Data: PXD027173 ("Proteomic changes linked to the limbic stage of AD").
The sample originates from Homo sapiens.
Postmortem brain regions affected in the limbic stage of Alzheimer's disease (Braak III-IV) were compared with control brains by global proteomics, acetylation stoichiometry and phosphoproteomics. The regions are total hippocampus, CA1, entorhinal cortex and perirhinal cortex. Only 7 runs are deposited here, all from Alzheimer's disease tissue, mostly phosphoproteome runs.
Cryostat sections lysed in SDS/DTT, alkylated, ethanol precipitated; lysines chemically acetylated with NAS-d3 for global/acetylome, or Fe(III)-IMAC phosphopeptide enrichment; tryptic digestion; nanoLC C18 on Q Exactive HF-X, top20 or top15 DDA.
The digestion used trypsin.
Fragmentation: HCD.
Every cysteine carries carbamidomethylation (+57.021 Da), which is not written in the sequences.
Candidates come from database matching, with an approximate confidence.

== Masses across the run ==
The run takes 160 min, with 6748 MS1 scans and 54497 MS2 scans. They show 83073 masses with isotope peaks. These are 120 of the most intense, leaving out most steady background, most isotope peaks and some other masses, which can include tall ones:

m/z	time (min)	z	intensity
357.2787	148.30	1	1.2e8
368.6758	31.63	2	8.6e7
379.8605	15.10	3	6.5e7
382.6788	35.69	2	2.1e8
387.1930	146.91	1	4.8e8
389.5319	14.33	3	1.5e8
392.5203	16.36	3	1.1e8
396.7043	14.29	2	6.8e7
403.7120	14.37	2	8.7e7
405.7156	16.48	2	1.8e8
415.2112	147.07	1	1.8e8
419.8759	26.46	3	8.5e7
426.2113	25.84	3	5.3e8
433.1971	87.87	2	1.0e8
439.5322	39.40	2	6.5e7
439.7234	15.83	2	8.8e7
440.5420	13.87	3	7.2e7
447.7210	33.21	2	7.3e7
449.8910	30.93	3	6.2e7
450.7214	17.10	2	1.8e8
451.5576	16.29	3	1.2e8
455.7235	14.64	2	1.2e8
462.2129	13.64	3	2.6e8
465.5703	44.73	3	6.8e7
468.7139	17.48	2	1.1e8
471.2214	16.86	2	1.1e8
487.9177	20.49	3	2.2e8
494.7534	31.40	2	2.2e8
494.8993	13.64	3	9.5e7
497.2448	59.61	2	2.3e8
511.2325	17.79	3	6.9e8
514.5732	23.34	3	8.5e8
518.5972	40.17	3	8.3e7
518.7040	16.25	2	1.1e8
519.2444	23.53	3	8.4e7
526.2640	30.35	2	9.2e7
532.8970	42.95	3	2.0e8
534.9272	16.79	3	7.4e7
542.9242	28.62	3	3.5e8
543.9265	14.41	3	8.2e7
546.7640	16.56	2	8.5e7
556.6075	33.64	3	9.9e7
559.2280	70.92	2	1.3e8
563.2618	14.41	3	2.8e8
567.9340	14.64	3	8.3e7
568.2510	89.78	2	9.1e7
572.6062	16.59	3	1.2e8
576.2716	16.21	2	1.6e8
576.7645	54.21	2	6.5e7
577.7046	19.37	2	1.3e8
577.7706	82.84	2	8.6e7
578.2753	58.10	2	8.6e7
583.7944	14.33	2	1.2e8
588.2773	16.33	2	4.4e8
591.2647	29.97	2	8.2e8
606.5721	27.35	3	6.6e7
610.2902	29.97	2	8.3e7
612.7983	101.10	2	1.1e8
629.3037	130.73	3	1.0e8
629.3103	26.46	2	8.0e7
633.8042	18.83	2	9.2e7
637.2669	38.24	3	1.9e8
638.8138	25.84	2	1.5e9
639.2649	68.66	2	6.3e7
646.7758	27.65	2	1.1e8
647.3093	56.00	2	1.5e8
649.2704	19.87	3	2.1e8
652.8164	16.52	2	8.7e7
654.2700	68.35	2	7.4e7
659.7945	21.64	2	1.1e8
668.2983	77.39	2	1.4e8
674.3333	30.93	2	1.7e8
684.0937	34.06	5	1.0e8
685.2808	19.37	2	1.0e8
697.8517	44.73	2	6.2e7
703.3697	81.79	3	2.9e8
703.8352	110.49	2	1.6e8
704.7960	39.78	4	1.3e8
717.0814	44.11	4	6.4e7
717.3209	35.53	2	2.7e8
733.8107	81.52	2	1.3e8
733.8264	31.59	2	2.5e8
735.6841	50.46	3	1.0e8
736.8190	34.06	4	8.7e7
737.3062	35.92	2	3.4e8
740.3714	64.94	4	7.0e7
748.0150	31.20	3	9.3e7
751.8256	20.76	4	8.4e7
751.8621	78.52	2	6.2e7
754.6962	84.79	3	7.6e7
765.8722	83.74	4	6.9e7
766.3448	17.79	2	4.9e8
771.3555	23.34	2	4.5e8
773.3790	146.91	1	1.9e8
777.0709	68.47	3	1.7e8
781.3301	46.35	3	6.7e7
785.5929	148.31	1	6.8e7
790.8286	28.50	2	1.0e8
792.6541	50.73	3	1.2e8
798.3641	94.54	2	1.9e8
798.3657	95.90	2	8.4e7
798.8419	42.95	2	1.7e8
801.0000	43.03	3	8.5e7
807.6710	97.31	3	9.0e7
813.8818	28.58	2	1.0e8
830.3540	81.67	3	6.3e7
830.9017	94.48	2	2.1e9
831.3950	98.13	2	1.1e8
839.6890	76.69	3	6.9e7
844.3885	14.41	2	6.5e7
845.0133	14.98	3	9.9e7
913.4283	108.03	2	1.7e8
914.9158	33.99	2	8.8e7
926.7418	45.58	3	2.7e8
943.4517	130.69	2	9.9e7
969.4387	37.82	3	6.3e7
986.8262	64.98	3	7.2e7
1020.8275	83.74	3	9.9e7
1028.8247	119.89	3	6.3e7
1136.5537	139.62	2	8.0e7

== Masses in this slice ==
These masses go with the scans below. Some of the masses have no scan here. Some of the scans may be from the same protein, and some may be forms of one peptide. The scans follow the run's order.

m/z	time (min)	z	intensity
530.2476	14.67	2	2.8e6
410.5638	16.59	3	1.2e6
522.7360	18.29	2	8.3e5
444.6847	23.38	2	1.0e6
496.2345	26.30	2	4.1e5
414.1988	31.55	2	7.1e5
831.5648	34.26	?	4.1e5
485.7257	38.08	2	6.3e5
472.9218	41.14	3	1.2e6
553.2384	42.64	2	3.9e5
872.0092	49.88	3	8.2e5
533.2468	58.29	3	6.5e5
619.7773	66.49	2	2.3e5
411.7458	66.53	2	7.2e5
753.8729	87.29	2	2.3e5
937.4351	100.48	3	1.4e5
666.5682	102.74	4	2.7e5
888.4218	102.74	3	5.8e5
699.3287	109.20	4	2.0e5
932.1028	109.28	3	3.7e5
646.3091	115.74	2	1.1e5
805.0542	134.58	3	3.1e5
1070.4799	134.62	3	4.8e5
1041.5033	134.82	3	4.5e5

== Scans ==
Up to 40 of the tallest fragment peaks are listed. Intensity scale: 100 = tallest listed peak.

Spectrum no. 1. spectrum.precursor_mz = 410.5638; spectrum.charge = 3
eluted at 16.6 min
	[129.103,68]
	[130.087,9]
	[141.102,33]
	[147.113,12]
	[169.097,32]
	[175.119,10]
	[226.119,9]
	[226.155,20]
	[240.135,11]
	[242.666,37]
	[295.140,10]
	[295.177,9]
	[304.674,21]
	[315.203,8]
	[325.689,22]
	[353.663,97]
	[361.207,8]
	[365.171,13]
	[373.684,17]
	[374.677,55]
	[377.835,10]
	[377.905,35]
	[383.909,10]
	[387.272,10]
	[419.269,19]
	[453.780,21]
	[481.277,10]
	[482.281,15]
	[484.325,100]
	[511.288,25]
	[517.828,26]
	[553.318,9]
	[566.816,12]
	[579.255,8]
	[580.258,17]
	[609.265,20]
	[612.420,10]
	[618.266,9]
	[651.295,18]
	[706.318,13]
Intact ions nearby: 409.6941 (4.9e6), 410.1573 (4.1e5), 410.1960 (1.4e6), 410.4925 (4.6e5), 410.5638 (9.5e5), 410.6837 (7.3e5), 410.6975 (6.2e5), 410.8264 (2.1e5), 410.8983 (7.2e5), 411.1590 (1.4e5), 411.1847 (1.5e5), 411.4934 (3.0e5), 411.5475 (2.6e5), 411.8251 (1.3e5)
Potential peptides:
* PKS[+79.9663]PQKPIVR (99%)
Peak labels: y1 = 175.119 | y3 = 387.272 | y4 = 484.325 | y4 2+ = 242.666 | y5 = 612.420 | y7 2+ = 419.269 | y9 2+ = 566.816 | b2 = 226.155 | b5 = 618.266 | b6 2+ = 373.684 | y8-H3PO4 2+ = 453.780 | y9-H3PO4 2+ = 517.828 | b3-H3PO4 = 295.177 | b6-NH3 2+ = 365.171 | p-H3PO4 3+ = 377.905

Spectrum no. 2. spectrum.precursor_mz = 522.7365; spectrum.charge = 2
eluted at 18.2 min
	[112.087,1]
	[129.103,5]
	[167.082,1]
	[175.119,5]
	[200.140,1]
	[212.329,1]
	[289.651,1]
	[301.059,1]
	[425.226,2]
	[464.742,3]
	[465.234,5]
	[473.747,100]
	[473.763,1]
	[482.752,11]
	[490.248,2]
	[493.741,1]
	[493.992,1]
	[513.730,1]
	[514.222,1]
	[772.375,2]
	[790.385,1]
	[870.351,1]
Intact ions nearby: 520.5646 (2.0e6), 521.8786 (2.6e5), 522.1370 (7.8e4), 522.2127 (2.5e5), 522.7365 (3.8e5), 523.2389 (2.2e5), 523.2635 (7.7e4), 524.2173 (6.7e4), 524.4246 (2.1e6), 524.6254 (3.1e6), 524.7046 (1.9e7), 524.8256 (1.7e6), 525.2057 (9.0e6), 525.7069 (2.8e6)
Potential peptides:
* RAQS[+79.9663]FAER (90%)
Peak labels: y1 = 175.119 | b7 = 870.351 | y7-H3PO4 = 790.385 | b4-H3PO4 = 425.226 | b7-H3PO4 = 772.375 | p-H3PO4 2+ = 473.747 | p-H2O 2+ = 513.730 | p-NH3 2+ = 514.222 | imm. R-NH3 = 112.087

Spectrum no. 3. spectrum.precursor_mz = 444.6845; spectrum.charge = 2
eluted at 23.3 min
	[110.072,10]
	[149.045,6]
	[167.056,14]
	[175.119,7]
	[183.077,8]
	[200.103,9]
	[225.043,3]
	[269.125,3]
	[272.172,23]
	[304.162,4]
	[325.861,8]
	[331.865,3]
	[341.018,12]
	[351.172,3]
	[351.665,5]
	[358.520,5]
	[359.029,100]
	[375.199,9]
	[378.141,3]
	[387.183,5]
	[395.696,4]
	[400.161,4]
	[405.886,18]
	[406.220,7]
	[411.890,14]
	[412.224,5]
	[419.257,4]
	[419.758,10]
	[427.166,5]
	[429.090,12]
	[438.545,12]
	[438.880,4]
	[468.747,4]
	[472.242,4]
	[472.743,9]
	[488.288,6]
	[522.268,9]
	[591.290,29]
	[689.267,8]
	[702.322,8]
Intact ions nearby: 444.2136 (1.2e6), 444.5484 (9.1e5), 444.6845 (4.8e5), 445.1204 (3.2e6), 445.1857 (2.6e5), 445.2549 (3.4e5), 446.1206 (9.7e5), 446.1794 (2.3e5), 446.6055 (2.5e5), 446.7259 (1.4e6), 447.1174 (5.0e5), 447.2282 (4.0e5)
Potential peptides:
* AQS[+79.9663]FAER (99%)
Peak labels: y1 = 175.119 | y2 = 304.162 | y3 = 375.199 | y4 = 522.268 | y5 = 689.267 | b2 = 200.103 | y5-H3PO4 = 591.290 | y6-H2O 2+ = 400.161 | b2-NH3 = 183.077 | b3-H3PO4 = 269.125 | p-H3PO4 2+ = 395.696

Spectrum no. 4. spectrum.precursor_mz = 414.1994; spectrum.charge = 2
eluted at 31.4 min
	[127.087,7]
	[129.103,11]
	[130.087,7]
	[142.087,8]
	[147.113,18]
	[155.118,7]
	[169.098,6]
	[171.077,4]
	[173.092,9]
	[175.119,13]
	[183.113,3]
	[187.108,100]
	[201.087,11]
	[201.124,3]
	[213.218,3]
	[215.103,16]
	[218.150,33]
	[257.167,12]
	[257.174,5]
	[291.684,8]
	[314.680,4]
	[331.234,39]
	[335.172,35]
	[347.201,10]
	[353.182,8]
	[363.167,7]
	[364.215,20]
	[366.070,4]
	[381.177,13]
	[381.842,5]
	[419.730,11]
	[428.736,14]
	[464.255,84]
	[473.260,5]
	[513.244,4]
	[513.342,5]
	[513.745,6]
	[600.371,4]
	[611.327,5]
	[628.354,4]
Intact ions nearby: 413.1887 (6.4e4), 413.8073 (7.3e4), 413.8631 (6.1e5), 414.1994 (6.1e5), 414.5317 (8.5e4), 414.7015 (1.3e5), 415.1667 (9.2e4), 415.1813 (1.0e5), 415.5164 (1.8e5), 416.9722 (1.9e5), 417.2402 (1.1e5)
Potential peptides:
* ESS[+79.9663]ILAK (85%)
* ESS[+79.9663]LLAK (5%)
* ES[+79.9663]SILAK (5%)
Peak labels for the leading candidate: y1 = 147.113 | y2 = 218.150 | y3 = 331.234 | y5 = 611.327 | y1-H2O = 129.103 | y1-NH3 = 130.087 | y2-NH3 = 201.124 | y5-H3PO4 = 513.342 | y5-H3PO4 2+ = 257.174 | y6-H3PO4 = 600.371 | b3-H2O = 366.070

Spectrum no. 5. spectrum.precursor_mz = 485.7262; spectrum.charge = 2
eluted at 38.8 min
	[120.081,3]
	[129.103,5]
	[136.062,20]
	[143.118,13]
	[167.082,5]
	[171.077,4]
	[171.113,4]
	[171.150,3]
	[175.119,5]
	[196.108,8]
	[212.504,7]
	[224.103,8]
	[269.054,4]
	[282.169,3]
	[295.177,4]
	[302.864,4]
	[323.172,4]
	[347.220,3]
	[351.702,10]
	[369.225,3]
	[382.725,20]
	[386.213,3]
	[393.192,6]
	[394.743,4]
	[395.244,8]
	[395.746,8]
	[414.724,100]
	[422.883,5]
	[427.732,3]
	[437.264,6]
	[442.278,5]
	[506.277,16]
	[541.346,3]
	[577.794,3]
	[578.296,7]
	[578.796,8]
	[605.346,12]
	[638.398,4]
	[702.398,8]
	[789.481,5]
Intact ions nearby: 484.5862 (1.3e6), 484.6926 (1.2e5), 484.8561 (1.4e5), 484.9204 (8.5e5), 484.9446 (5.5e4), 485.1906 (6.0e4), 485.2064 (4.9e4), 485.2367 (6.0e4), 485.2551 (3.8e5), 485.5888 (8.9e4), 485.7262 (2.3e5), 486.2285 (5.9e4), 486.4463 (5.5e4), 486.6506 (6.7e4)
Potential peptides:
* TS[+79.9663]PVIM[+15.9949]AR (95%)
Peak labels: y1 = 175.119 | y3 = 393.192 | y4 = 506.277 | y5 = 605.346 | y6 = 702.398 | y6 2+ = 351.702 | b2 = 269.054 | y4-CH4SO = 442.278 | y5-CH4SO = 541.346 | y6-CH4SO = 638.398 | y7-H3PO4 2+ = 386.213 | b2-H3PO4 = 171.077

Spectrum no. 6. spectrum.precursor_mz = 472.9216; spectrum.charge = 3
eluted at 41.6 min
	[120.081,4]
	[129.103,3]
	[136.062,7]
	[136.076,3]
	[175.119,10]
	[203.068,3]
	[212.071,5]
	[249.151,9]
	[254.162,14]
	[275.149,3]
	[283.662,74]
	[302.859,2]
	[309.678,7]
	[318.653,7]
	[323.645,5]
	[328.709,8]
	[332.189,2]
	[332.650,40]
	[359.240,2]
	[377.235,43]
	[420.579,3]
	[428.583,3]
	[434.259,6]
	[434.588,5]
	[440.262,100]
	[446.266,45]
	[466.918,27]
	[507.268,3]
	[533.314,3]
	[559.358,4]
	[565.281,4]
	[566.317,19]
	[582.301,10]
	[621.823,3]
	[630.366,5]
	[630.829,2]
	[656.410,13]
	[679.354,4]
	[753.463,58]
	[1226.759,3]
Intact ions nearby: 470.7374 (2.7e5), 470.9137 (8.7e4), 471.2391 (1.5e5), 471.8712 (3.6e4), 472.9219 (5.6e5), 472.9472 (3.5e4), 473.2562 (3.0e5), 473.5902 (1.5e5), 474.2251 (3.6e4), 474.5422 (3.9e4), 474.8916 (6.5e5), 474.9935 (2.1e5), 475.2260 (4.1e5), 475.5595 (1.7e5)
Potential peptides:
* RPSRS[+79.9663]PPSLALR (99%)
Peak labels: y1 = 175.119 | y3 = 359.240 | y5 = 559.358 | y6 = 656.410 | y6 2+ = 328.709 | y7 = 753.463 | y7 2+ = 377.235 | y10 2+ = 582.301 | y11 2+ = 630.829 | b2 = 254.162 | b4 2+ = 249.151 | b5 2+ = 332.650 | b10 2+ = 565.281 | b11 2+ = 621.823 | y10-H3PO4 2+ = 533.314 | b5-H3PO4 = 566.317 | b5-H3PO4 2+ = 283.662 | b5-H2O 2+ = 323.645 | b6-H3PO4 2+ = 332.189 | p-H3PO4 3+ = 440.262 | p-H2O 3+ = 466.918

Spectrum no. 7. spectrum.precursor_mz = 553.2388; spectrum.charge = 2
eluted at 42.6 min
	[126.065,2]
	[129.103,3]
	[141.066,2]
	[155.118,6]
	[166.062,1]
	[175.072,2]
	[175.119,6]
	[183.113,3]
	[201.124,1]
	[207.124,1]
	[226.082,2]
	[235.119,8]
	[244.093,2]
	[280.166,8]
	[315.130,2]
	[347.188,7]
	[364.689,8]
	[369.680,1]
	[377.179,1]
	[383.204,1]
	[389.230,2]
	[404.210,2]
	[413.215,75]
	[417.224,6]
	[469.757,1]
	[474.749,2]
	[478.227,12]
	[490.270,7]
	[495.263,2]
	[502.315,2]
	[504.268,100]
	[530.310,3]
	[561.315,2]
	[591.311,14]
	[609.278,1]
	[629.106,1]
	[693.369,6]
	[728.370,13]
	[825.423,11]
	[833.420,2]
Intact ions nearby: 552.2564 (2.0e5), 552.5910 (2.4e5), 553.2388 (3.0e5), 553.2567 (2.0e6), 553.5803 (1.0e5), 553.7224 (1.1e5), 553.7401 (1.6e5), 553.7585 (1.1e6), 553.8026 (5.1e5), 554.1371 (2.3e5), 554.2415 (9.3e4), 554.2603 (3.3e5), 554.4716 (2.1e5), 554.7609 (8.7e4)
Potential peptides:
* SSS[+79.9663]APNVHIN (75%)
Peak labels: y3 = 383.204 | y6 = 693.369 | y6 2+ = 347.188 | b2 = 175.072 | y8-H3PO4 = 833.420 | y8-H3PO4 2+ = 417.224 | b3-H3PO4 = 244.093 | b4-H3PO4 = 315.130

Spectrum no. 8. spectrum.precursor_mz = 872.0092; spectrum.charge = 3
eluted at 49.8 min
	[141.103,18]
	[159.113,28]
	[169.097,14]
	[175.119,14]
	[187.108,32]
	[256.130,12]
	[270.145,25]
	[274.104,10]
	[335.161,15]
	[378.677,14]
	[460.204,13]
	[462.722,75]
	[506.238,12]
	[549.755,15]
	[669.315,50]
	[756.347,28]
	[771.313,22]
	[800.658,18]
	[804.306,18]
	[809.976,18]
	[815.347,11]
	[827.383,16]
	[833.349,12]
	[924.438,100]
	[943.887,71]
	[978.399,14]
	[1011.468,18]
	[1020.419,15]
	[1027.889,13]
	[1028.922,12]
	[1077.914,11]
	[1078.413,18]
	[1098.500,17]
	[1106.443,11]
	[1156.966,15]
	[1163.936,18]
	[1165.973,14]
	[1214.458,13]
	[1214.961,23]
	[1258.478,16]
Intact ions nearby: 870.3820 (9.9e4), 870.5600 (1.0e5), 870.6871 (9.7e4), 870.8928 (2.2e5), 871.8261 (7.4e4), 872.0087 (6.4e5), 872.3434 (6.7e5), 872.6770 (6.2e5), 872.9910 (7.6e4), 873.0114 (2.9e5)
Potential peptides:
* VSTGDTS[+79.9663]PCGTEEDSSPASPMHER (98%)
Peak labels: y1 = 175.119 | y5 = 669.315 | y5 2+ = 335.161 | y6 = 756.347 | y6 2+ = 378.677 | y7 = 827.383 | y8 = 924.438 | y8 2+ = 462.722 | y9 = 1011.468 | y9 2+ = 506.238 | y10 = 1098.500 | y10 2+ = 549.755 | y15 2+ = 815.347 | y17 2+ = 943.887 | y19 2+ = 1077.914 | y21 2+ = 1163.936 | y22 2+ = 1214.458 | y22 3+ = 809.976 | b2 = 187.108 | b5 = 460.204 | y18-H3PO4 2+ = 978.399 | y19-H3PO4 2+ = 1028.922 | b2-H2O = 169.097 | b3-H2O = 270.145 | a2 = 159.113 | internal SPA = 256.130 | internal TGD = 274.104 | y19 2+ isotope = 1078.413 | y22 2+ isotope = 1214.961

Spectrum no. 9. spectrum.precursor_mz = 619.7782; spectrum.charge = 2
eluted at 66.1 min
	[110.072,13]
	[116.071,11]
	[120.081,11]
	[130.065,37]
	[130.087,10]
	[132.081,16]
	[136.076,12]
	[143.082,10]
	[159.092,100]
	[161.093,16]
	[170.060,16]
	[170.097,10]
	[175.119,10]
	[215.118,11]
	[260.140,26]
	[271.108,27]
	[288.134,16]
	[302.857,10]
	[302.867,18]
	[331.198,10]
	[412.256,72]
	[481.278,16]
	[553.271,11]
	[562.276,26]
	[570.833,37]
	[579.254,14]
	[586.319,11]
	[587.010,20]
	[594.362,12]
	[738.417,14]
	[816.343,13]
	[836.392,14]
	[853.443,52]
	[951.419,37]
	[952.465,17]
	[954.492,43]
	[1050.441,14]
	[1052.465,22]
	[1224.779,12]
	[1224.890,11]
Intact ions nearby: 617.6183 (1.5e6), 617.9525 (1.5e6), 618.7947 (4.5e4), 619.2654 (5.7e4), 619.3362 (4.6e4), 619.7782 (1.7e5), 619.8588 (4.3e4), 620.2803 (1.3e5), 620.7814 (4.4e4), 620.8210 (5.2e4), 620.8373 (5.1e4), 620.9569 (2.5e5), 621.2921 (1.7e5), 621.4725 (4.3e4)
Potential peptides:
* WTDGSLS[+79.9663]PPAK (99%)
Peak labels: y4 = 412.256 | y5 = 579.254 | y8 = 836.392 | y9 = 951.419 | y10 = 1052.465 | b2 = 288.134 | y1-NH3 = 130.087 | y5-H3PO4 = 481.278 | y6-H3PO4 = 594.362 | y8-H3PO4 = 738.417 | y9-H3PO4 = 853.443 | y10-H3PO4 = 954.492 | a2 = 260.140 | imm. W = 159.092

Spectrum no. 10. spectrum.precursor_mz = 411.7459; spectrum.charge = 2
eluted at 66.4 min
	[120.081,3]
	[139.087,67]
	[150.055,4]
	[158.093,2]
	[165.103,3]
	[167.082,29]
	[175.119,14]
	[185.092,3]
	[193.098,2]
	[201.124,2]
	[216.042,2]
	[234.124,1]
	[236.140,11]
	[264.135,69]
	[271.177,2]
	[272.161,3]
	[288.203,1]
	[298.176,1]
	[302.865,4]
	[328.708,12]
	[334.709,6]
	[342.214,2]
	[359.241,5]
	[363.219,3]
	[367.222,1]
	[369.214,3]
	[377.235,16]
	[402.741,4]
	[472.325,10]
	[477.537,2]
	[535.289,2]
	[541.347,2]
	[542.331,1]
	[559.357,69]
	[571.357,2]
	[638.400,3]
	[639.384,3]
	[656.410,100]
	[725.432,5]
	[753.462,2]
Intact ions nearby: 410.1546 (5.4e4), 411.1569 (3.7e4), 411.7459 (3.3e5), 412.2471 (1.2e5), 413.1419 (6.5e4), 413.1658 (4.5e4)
Compared with scan 6, this peptide measures about 594.27 Da lighter. Shared peaks include scan 6's y1, y3, y5, y6, y6 2+, y7 and y7 2+.
Potential peptides:
* S[-18.0106]PPSLALR (90%)
Peak labels: y1 = 175.119 | y2 = 288.203 | y3 = 359.241 | y4 = 472.325 | y5 = 559.357 | y6 = 656.410 | y6 2+ = 328.708 | y7 = 753.462 | y7 2+ = 377.235 | b2 = 167.082 | b3 = 264.135 | b6 = 535.289 | y1-NH3 = 158.093 | y2-NH3 = 271.177 | y3-NH3 = 342.214 | y5-H2O = 541.347 | y5-NH3 = 542.331 | y6-H2O = 638.400 | y6-NH3 = 639.384 | a2 = 139.087 | a3 = 236.140 | p-H2O 2+ = 402.741 | internal PS = 185.092 | internal SL = 201.124 | internal SLA = 272.161 | internal PSL = 298.176 | internal PSLA = 369.214

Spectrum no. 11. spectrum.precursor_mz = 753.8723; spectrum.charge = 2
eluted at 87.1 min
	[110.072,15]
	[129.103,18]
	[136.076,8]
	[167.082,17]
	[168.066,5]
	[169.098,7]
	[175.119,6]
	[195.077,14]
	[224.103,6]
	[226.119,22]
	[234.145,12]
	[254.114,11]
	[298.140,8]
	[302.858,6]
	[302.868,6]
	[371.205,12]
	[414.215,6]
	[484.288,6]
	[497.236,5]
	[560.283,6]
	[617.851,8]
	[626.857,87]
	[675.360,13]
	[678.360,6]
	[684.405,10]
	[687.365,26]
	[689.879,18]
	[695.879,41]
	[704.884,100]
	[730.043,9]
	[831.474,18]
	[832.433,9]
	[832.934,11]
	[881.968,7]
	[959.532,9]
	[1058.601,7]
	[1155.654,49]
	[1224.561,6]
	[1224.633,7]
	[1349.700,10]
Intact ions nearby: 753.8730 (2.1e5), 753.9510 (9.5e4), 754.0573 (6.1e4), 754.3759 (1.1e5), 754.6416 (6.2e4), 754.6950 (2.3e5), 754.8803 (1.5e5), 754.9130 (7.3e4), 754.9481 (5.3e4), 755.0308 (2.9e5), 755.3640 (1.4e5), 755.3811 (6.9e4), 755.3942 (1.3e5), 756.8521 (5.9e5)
Potential peptides:
* SS[+79.9663]PPVQFSLLHSK (70%)
* S[+79.9663]SPPVQFSLLHSK (25%)
Peak labels for the leading candidate: y2 = 234.145 | y3 = 371.205 | y4 = 484.288 | y6 = 684.405 | y7 = 831.474 | y8 = 959.532 | y9 = 1058.601 | y10 = 1155.654 | y11 2+ = 626.857 | y1-H2O = 129.103 | y11-H2O 2+ = 617.851 | b3-H3PO4 = 254.114 | p-H3PO4 2+ = 704.884 | imm. H = 110.072

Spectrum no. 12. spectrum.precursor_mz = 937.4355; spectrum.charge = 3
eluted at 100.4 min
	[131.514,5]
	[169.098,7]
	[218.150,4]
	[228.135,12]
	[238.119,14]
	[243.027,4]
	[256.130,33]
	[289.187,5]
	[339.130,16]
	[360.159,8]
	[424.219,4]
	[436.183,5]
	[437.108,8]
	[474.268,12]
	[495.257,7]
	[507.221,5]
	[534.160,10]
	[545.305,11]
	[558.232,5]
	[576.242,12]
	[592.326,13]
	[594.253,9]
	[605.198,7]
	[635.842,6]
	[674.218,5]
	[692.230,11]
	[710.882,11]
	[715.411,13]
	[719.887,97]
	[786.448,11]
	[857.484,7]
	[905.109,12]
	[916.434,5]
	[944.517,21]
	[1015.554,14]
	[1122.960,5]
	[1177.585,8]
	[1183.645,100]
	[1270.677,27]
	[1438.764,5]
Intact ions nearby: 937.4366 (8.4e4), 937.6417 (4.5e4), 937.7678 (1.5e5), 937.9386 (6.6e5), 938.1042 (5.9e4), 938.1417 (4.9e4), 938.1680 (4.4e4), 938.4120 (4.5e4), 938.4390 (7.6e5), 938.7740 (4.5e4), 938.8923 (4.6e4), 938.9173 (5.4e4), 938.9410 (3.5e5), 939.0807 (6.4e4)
Potential peptides: unassigned

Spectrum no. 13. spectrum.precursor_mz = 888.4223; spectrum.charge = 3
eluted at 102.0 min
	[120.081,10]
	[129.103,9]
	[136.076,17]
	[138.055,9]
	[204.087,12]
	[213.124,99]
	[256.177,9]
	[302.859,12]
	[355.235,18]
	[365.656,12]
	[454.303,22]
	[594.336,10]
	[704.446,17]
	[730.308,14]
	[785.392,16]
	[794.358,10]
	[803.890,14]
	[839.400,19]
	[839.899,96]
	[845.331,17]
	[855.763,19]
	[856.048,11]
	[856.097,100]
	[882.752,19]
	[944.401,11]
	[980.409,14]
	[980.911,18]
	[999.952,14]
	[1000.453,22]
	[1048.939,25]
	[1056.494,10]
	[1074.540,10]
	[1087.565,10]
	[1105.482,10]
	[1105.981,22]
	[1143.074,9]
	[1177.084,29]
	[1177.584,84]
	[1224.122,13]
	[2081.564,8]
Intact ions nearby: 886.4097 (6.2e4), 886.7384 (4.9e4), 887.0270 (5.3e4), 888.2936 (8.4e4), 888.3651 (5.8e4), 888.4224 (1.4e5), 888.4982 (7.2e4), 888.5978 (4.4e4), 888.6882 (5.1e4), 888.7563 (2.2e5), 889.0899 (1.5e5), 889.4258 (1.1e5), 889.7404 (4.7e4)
Potential peptides:
* LGIAVIHGEAQDAESDLVDGRHS[+79.9663]PP (90%)
Peak labels: y2 = 213.124 | y6 = 730.308 | y6 2+ = 365.656 | y7 = 845.331 | y8 = 944.401 | y18 2+ = 980.409 | y19 2+ = 1048.939 | y20 2+ = 1105.482 | b4 = 355.235 | b5 = 454.303 | b7 = 704.446 | b16 2+ = 803.890 | y10-H3PO4 = 1074.540 | y19-H3PO4 2+ = 999.952 | y20-H3PO4 2+ = 1056.494 | b23-H3PO4 2+ = 1177.084 | p-H3PO4 3+ = 855.763 | p-NH3 3+ = 882.752 | y18 2+ isotope = 980.911 | y19-H3PO4 2+ isotope = 1000.453 | y20 2+ isotope = 1105.981

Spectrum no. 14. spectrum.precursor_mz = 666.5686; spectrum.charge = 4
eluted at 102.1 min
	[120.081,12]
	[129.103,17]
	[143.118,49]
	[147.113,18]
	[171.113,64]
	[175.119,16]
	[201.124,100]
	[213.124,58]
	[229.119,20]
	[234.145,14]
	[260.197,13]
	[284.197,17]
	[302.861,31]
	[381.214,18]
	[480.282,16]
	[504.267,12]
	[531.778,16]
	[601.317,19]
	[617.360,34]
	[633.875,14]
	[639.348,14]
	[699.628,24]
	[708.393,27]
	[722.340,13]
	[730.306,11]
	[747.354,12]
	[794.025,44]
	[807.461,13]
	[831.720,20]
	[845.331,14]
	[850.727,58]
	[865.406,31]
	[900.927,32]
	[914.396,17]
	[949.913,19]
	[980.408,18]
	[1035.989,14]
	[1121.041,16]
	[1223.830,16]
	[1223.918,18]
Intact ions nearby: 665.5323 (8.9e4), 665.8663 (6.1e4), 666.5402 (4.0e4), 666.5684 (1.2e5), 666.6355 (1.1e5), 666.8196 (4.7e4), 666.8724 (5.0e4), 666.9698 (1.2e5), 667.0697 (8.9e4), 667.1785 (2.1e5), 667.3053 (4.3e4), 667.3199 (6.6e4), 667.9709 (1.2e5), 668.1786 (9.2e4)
Same neutral mass as scan 13, at another charge and at about the same time. The peaks in common include scan 13's y2, y6, y7 and y18 2+.
Potential peptides:
* LGIAVIHGEAQDAESDLVDGRHS[+79.9663]PP (90%)
Peak labels: y2 = 213.124 | y6 = 730.306 | y7 = 845.331 | y18 2+ = 980.408 | y19 3+ = 699.628 | y22 3+ = 794.025 | y23 3+ = 831.720 | y24 3+ = 850.727 | b2 = 171.113 | b3 = 284.197 | y7-H3PO4 = 747.354 | a2 = 143.118

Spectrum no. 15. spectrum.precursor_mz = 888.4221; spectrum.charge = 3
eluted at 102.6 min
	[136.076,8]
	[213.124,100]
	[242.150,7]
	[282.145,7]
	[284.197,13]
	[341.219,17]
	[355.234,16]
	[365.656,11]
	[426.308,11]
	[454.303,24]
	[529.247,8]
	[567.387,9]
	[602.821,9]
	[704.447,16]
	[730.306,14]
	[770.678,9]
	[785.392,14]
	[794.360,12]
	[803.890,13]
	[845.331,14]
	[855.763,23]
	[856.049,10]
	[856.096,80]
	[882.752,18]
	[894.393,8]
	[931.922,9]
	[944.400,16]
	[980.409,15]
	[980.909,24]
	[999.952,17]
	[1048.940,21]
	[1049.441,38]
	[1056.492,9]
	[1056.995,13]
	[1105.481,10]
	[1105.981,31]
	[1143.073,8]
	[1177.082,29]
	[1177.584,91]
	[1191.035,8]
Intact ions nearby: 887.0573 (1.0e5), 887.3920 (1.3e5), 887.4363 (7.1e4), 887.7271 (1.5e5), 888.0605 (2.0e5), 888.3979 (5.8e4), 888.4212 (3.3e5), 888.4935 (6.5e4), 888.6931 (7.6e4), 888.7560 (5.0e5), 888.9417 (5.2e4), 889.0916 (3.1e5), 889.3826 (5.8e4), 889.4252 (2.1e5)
Same precursor as scan 13. Recurring here: scan 13's y2, y6, y6 2+, y7, y8, y18 2+, y19 2+ and y20 2+.
Potential peptides:
* LGIAVIHGEAQDAESDLVDGRHS[+79.9663]PP (99%)
Peak labels: y2 = 213.124 | y6 = 730.306 | y6 2+ = 365.656 | y7 = 845.331 | y8 = 944.400 | y9 2+ = 529.247 | y18 2+ = 980.409 | y19 2+ = 1048.940 | y20 2+ = 1105.481 | b3 = 284.197 | b4 = 355.234 | b5 = 454.303 | b6 = 567.387 | b7 = 704.447 | b12 2+ = 602.821 | b16 2+ = 803.890 | y3-H3PO4 = 282.145 | y19-H3PO4 2+ = 999.952 | y20-H3PO4 2+ = 1056.492 | b23-H3PO4 2+ = 1177.082 | a5 = 426.308 | p-H3PO4 3+ = 855.763 | p-NH3 3+ = 882.752 | internal GIA = 242.150 | internal GIAV = 341.219 | y18 2+ isotope = 980.909 | y19 2+ isotope = 1049.441 | y20-H3PO4 2+ isotope = 1056.995

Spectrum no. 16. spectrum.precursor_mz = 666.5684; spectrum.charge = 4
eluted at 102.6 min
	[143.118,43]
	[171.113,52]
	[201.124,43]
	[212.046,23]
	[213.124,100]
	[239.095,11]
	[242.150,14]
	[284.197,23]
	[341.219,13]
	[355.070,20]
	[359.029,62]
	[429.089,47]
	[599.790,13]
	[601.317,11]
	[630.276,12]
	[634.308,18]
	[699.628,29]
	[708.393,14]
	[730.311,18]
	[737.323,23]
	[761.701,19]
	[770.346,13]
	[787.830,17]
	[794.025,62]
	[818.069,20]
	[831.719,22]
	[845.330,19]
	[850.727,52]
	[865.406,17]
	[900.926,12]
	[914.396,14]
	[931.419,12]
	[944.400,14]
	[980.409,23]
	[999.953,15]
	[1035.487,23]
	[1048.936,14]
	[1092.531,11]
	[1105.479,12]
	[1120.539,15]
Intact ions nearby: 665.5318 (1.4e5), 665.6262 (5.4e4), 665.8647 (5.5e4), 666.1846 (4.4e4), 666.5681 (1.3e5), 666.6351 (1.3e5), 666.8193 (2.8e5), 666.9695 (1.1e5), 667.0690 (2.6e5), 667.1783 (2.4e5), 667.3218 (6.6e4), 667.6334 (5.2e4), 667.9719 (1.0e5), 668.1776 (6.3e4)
The same neutral mass as scan 15, at another charge and at about the same time. The peaks in common include that scan's b3, y2, y6, y7, y8, y18 2+, y19 2+ and y20 2+.
Potential peptides:
* LGIAVIHGEAQDAESDLVDGRHS[+79.9663]PP (98%)
Peak labels: y2 = 213.124 | y6 = 730.311 | y7 = 845.330 | y8 = 944.400 | y11 2+ = 630.276 | y14 2+ = 787.830 | y18 2+ = 980.409 | y19 2+ = 1048.936 | y19 3+ = 699.628 | y20 2+ = 1105.479 | y20 3+ = 737.323 | y21 3+ = 770.346 | y22 3+ = 794.025 | y23 3+ = 831.719 | y24 3+ = 850.727 | b2 = 171.113 | b3 = 284.197 | y18-H3PO4 2+ = 931.419 | y19-H3PO4 2+ = 999.953 | a2 = 143.118 | internal GIA = 242.150 | internal GIAV = 341.219

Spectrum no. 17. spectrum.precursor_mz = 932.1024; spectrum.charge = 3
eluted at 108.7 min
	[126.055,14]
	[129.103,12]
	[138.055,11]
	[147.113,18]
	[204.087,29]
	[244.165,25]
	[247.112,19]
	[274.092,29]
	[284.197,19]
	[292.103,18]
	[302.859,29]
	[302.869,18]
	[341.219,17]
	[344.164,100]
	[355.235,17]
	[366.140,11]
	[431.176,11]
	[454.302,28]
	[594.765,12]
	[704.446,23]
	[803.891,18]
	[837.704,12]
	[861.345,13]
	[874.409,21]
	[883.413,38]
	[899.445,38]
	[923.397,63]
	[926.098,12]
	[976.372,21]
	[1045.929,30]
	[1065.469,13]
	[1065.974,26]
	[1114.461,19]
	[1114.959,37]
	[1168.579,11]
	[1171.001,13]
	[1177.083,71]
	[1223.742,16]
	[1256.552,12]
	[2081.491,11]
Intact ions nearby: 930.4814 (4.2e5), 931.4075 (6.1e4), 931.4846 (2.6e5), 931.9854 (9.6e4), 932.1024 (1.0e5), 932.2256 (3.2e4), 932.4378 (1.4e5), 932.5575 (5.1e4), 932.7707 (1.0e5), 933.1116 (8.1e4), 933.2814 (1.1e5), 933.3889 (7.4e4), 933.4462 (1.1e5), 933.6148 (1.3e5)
Relative to scan 14, the neutral mass is about 131.04 Da heavier. Shared peaks include that scan's b3. Moved by the same mass, divided by the ion's charge: that scan's y2 to 344.164 (y3 here), y6 to 861.345 (y7 here), y7 to 976.372 (y8 here), y18 2+ to 1045.929 (y19 2+ here), y22 3+ to 837.704 (y23 3+ here).
Potential peptides:
* LGIAVIHGEAQDAESDLVDGRHS[+79.9663]PPM (90%)
Peak labels: y2 = 247.112 | y3 = 344.164 | y7 = 861.345 | y7 2+ = 431.176 | y8 = 976.372 | y10 2+ = 594.765 | y19 2+ = 1045.929 | y20 2+ = 1114.461 | y21 2+ = 1171.001 | y23 3+ = 837.704 | b3 = 284.197 | b4 = 355.235 | b5 = 454.302 | b7 = 704.446 | b16 2+ = 803.891 | y20-H3PO4 2+ = 1065.469 | b23-H3PO4 2+ = 1177.083 | p-H3PO4 3+ = 899.445 | p-H2O 3+ = 926.098 | internal GIAV = 341.219 | y20-H3PO4 2+ isotope = 1065.974 | y20 2+ isotope = 1114.959

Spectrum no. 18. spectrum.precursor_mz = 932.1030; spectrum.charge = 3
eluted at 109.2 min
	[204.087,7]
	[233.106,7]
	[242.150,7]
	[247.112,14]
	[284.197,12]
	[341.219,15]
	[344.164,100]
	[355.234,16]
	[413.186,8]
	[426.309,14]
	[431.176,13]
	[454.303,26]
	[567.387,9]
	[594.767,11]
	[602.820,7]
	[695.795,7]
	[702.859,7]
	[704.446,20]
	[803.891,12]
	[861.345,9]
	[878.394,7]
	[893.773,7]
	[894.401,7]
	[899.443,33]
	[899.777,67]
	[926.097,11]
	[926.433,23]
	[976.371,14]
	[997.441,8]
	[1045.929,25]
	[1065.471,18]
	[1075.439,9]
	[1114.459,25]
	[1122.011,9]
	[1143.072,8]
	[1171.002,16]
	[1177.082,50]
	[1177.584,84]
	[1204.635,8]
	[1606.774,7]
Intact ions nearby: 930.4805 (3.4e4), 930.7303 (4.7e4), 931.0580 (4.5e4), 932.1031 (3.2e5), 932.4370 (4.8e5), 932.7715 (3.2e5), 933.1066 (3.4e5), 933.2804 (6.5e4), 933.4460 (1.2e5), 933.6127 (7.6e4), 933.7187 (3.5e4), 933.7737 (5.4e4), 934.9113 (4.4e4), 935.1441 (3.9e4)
Same precursor as scan 17. Recurring here: scan 17's y3, y7, y7 2+, y8, y10 2+, y19 2+, y20 2+ and y21 2+.
Potential peptides:
* LGIAVIHGEAQDAESDLVDGRHS[+79.9663]PPM (99%)
Peak labels: y2 = 247.112 | y3 = 344.164 | y7 = 861.345 | y7 2+ = 431.176 | y8 = 976.371 | y9 = 1075.439 | y10 2+ = 594.767 | y12 2+ = 695.795 | y19 2+ = 1045.929 | y20 2+ = 1114.459 | y21 2+ = 1171.002 | y25 3+ = 894.401 | b3 = 284.197 | b4 = 355.234 | b5 = 454.303 | b6 = 567.387 | b7 = 704.446 | b12 = 1204.635 | b12 2+ = 602.820 | b14 2+ = 702.859 | b16 = 1606.774 | b16 2+ = 803.891 | y4-H3PO4 = 413.186 | y8-H3PO4 = 878.394 | y20-H3PO4 2+ = 1065.471 | y21-H3PO4 2+ = 1122.011 | b23-H3PO4 2+ = 1177.082 | a5 = 426.309 | p-H3PO4 3+ = 899.443 | p-H2O 3+ = 926.097 | p-NH3 3+ = 926.433 | internal GIA = 242.150 | internal GIAV = 341.219 | p-H3PO4 3+ isotope = 899.777 | b23-H3PO4 2+ isotope = 1177.584

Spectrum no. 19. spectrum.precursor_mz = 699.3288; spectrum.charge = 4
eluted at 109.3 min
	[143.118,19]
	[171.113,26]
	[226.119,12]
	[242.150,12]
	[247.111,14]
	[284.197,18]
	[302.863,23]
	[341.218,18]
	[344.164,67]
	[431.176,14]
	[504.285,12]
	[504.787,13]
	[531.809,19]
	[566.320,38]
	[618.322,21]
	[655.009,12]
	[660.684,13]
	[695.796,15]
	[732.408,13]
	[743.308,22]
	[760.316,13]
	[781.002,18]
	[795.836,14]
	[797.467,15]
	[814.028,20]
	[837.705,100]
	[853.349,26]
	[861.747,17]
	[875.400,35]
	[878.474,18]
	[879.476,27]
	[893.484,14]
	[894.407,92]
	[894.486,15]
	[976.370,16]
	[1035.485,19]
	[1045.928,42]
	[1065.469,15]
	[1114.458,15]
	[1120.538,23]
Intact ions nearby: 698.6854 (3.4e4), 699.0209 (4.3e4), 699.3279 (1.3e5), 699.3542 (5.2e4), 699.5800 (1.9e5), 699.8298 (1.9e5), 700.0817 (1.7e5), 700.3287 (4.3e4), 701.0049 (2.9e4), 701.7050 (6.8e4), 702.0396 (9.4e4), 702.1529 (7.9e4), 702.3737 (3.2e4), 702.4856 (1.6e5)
The same neutral mass as scan 17, at another charge. Shared peaks include that scan's b3, y2, y3, y7 2+, y8, y19 2+, y20 2+ and y23 3+.
Potential peptides:
* LGIAVIHGEAQDAESDLVDGRHS[+79.9663]PPM (98%)
Peak labels: y2 = 247.111 | y3 = 344.164 | y7 2+ = 431.176 | y8 = 976.370 | y12 2+ = 695.796 | y13 2+ = 760.316 | y14 2+ = 795.836 | y15 2+ = 853.349 | y19 2+ = 1045.928 | y20 2+ = 1114.458 | y20 3+ = 743.308 | y21 3+ = 781.002 | y22 3+ = 814.028 | y23 3+ = 837.705 | y24 3+ = 875.400 | y25 3+ = 894.407 | b2 = 171.113 | b3 = 284.197 | y20-H3PO4 2+ = 1065.469 | a2 = 143.118 | internal GIA = 242.150 | internal GIAV = 341.218

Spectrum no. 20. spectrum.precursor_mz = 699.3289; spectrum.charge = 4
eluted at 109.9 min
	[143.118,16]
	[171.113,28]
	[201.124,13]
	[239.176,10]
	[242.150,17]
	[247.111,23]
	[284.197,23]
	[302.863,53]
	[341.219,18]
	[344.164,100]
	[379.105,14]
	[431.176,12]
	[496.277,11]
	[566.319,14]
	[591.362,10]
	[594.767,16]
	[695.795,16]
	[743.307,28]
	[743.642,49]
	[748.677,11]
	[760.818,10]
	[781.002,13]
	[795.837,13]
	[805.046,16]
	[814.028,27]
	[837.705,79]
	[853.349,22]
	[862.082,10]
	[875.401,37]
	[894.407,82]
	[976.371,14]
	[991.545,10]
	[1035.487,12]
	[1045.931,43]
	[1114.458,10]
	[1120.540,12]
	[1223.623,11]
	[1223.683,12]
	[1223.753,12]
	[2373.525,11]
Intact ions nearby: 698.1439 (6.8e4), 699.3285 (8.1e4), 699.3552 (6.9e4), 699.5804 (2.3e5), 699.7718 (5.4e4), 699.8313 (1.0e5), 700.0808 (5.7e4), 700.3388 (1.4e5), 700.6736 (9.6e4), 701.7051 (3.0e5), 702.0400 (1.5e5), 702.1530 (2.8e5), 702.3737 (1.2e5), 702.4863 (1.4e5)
The same precursor as scan 19. Recurring here: scan 19's y19 2+, y20 2+, y20 3+, y21 3+, y22 3+, y23 3+, y24 3+ and y25 3+.
Potential peptides:
* LGIAVIHGEAQDAESDLVDGRHS[+79.9663]PPM (99%)
Peak labels: y2 = 247.111 | y3 = 344.164 | y7 2+ = 431.176 | y8 = 976.371 | y10 2+ = 594.767 | y12 2+ = 695.795 | y14 2+ = 795.837 | y15 2+ = 853.349 | y19 2+ = 1045.931 | y20 2+ = 1114.458 | y20 3+ = 743.307 | y21 3+ = 781.002 | y22 3+ = 814.028 | y23 3+ = 837.705 | y24 3+ = 875.401 | y25 3+ = 894.407 | b2 = 171.113 | b3 = 284.197 | a2 = 143.118 | internal GIA = 242.150 | internal GIAV = 341.219 | y20 3+ isotope = 743.642

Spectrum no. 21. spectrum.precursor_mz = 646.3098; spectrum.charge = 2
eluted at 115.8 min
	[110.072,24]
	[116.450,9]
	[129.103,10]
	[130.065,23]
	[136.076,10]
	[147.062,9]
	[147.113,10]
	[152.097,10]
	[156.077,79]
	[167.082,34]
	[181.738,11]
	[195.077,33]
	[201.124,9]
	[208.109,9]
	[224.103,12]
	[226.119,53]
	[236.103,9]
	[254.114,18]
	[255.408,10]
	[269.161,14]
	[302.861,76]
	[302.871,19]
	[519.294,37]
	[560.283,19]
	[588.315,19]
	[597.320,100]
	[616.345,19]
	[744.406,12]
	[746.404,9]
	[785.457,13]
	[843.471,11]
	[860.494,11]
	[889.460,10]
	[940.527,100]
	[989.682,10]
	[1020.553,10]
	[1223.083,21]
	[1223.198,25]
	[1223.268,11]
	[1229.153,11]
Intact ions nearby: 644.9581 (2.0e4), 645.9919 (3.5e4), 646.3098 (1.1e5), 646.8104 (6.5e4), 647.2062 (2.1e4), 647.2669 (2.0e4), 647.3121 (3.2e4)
Potential peptides:
* SS[+79.9663]PPVQFSLLH (75%)
* S[+79.9663]SPPVQFSLLH (25%)
Peak labels for the leading candidate: y1 = 156.077 | y2 = 269.161 | y5 = 616.345 | y6 = 744.406 | y7 = 843.471 | y8 = 940.527 | y9 2+ = 519.294 | y9-NH3 = 1020.553 | b3-H3PO4 = 254.114 | p-H3PO4 2+ = 597.320 | internal SL = 201.124 | imm. H = 110.072

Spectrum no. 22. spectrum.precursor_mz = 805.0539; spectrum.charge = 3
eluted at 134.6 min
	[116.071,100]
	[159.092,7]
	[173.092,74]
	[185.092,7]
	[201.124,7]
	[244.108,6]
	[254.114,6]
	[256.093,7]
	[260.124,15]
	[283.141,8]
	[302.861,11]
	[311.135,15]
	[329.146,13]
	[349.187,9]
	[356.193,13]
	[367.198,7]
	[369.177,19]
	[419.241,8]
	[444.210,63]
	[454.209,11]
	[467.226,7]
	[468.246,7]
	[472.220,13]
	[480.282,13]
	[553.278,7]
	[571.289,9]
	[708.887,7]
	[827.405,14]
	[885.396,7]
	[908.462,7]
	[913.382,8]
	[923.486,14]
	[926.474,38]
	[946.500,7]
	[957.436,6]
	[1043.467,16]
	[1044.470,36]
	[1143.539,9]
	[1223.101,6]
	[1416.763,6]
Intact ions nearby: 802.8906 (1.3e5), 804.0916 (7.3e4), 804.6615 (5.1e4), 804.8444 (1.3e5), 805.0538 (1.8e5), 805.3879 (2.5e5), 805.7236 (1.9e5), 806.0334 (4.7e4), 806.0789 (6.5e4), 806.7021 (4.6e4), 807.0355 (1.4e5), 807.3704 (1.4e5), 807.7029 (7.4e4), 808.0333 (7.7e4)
Potential peptides:
* EVGWVQQVPNATT[+79.9663]PPATLPSSGP (70%)
* EVGWVQQVPNAT[+79.9663]TPPATLPSSGP (15%)
Peak labels for the leading candidate: y1 = 116.071 | y2 = 173.092 | y3 = 260.124 | y5 = 444.210 | y10 = 923.486 | b4 = 472.220 | b5 = 571.289 | b7 = 827.405 | b8 = 926.474 | y4-H2O = 329.146 | b4-H2O = 454.209 | b5-H2O = 553.278 | b8-H2O = 908.462 | a2 = 201.124 | internal PS = 185.092 | internal GW = 244.108 | internal PNA = 283.141 | internal VQQ = 356.193 | internal PPAT = 367.198 | internal PPATL = 480.282 | imm. W = 159.092

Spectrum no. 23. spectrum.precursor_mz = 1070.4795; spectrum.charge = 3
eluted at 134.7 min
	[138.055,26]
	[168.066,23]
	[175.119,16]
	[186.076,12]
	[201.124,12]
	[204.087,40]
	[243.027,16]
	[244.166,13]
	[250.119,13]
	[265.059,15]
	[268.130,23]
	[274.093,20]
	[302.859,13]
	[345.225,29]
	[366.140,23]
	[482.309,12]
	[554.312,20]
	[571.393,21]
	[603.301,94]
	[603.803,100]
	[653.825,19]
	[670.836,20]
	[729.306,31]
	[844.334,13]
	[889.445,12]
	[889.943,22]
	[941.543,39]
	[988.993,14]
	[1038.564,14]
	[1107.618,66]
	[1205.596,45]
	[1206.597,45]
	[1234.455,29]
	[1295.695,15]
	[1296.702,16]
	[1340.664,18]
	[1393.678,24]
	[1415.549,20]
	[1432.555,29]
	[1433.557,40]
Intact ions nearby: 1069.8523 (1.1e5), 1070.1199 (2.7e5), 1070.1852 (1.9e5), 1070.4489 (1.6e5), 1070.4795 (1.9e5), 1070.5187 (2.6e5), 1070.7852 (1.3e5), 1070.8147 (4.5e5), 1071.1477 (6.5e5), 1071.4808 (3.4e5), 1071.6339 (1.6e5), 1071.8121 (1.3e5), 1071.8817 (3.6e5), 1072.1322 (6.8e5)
Potential peptides:
* DPSSNDIN[+0.9840]GGM[+15.9949]EPTPSTVSTPS[+79.9663]PSADLLGLR (90%)
Peak labels: y1 = 175.119 | y3 = 345.225 | y5 = 571.393 | y9 = 941.543 | y11 = 1205.596 | y11 2+ = 603.301 | y12 2+ = 653.825 | y13 = 1393.678 | y17 2+ = 889.445 | b7 = 729.306 | b8 = 844.334 | b12 = 1234.455 | b14 = 1432.555 | y11-H3PO4 = 1107.618 | y11-H3PO4 2+ = 554.312 | y13-H3PO4 = 1295.695 | internal TV = 201.124 | internal PS[+79.9663] = 265.059 | y11 2+ isotope = 603.803 | y17 2+ isotope = 889.943 | y11 isotope = 1206.597 | y13-H3PO4 isotope = 1296.702 | b14 isotope = 1433.557

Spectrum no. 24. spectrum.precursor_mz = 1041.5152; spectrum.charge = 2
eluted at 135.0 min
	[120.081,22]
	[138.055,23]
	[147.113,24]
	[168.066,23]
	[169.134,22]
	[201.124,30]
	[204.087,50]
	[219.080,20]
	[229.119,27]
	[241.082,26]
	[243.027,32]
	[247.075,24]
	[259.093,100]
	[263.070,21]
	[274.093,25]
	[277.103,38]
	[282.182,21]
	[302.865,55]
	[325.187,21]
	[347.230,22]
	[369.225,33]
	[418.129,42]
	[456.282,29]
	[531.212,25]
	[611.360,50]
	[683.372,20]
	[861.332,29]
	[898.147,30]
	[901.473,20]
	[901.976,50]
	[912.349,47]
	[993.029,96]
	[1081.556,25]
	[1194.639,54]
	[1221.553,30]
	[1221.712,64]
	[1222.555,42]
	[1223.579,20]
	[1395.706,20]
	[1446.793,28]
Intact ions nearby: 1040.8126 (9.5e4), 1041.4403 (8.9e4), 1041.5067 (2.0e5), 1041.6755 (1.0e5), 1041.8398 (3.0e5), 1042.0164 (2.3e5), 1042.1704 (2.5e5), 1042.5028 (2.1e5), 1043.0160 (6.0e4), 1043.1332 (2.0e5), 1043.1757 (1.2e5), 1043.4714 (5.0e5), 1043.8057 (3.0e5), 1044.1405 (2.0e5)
Potential peptides:
* LSPQMTQS[+79.9663]LLENEALSLK (45%)
* LSPQMTQSLLENEALS[+79.9663]LK (5%)
* LSPQMT[+79.9663]QSLLENEALSLK (5%)
Peak labels for the leading candidate: y1 = 147.113 | y3 = 347.230 | b2 = 201.124 | b10-H3PO4 = 1081.556

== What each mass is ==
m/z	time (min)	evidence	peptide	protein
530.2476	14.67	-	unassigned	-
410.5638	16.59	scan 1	PKS[+79.9663]PQKPIVR	BRAF
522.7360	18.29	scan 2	RAQS[+79.9663]FAER	PRPSAP2
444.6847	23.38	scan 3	AQS[+79.9663]FAER	PRPSAP2
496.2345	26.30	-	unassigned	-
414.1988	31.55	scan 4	ESS[+79.9663]ILAK (site uncertain)	AP2A1 (or a close relative)
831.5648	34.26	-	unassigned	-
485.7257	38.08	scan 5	TS[+79.9663]PVIM[+15.9949]AR	ARHGEF11
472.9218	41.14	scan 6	RPSRS[+79.9663]PPSLALR	ARHGEF11
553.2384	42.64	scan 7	SSS[+79.9663]APNVHIN (uncertain)	BRAF, if the peptide is right
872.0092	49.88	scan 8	VSTGDTS[+79.9663]PCGTEEDSSPASPMHER	KIAA0930
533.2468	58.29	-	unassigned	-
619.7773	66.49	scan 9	WTDGSLS[+79.9663]PPAK	ARHGEF11
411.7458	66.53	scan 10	S[-18.0106]PPSLALR	ARHGEF11
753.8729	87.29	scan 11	SS[+79.9663]PPVQFSLLHSK (site uncertain)	AP2A1
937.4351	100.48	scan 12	unassigned	-
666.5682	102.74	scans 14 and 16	LGIAVIHGEAQDAESDLVDGRHS[+79.9663]PP	PRPSAP2
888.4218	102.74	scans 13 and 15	LGIAVIHGEAQDAESDLVDGRHS[+79.9663]PP	PRPSAP2
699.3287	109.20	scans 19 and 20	LGIAVIHGEAQDAESDLVDGRHS[+79.9663]PPM	PRPSAP2
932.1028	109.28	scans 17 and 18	LGIAVIHGEAQDAESDLVDGRHS[+79.9663]PPM	PRPSAP2
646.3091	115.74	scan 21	SS[+79.9663]PPVQFSLLH (site uncertain)	AP2A1
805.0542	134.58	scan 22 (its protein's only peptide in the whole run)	EVGWVQQVPNATT[+79.9663]PPATLPSSGP (site uncertain)	CYGB (rests on one peptide)
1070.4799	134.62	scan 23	DPSSNDIN[+0.9840]GGM[+15.9949]EPTPSTVSTPS[+79.9663]PSADLLGLR	AP2A1
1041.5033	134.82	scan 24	LSPQMTQS[+79.9663]LLENEALSLK (only a guess)	UNC5C, if the peptide is right

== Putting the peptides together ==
- Scans 2, 3, 13, 14, 15, 16, 17, 18, 19 and 20: 4 peptides of Phosphoribosyl pyrophosphate synthase-associated protein 2 (PRPSAP2, O60256). These scans cover residues 195-202 and 205-230 of its 369 residues.
- Scans 4, 11, 21 and 23: 4 peptides of AP-2 complex subunit alpha-1 (AP2A1, O95782). These scans cover residues 517-529, 609-615 and 634-664 of its 977 residues. 1 of the peptides could also come from a close relative.
- Scans 5, 6, 9 and 10: 4 peptides of Rho guanine nucleotide exchange factor 11 (ARHGEF11, O15085). These scans cover residues 254-261, 1409-1420 and 1474-1484 of its 1522 residues.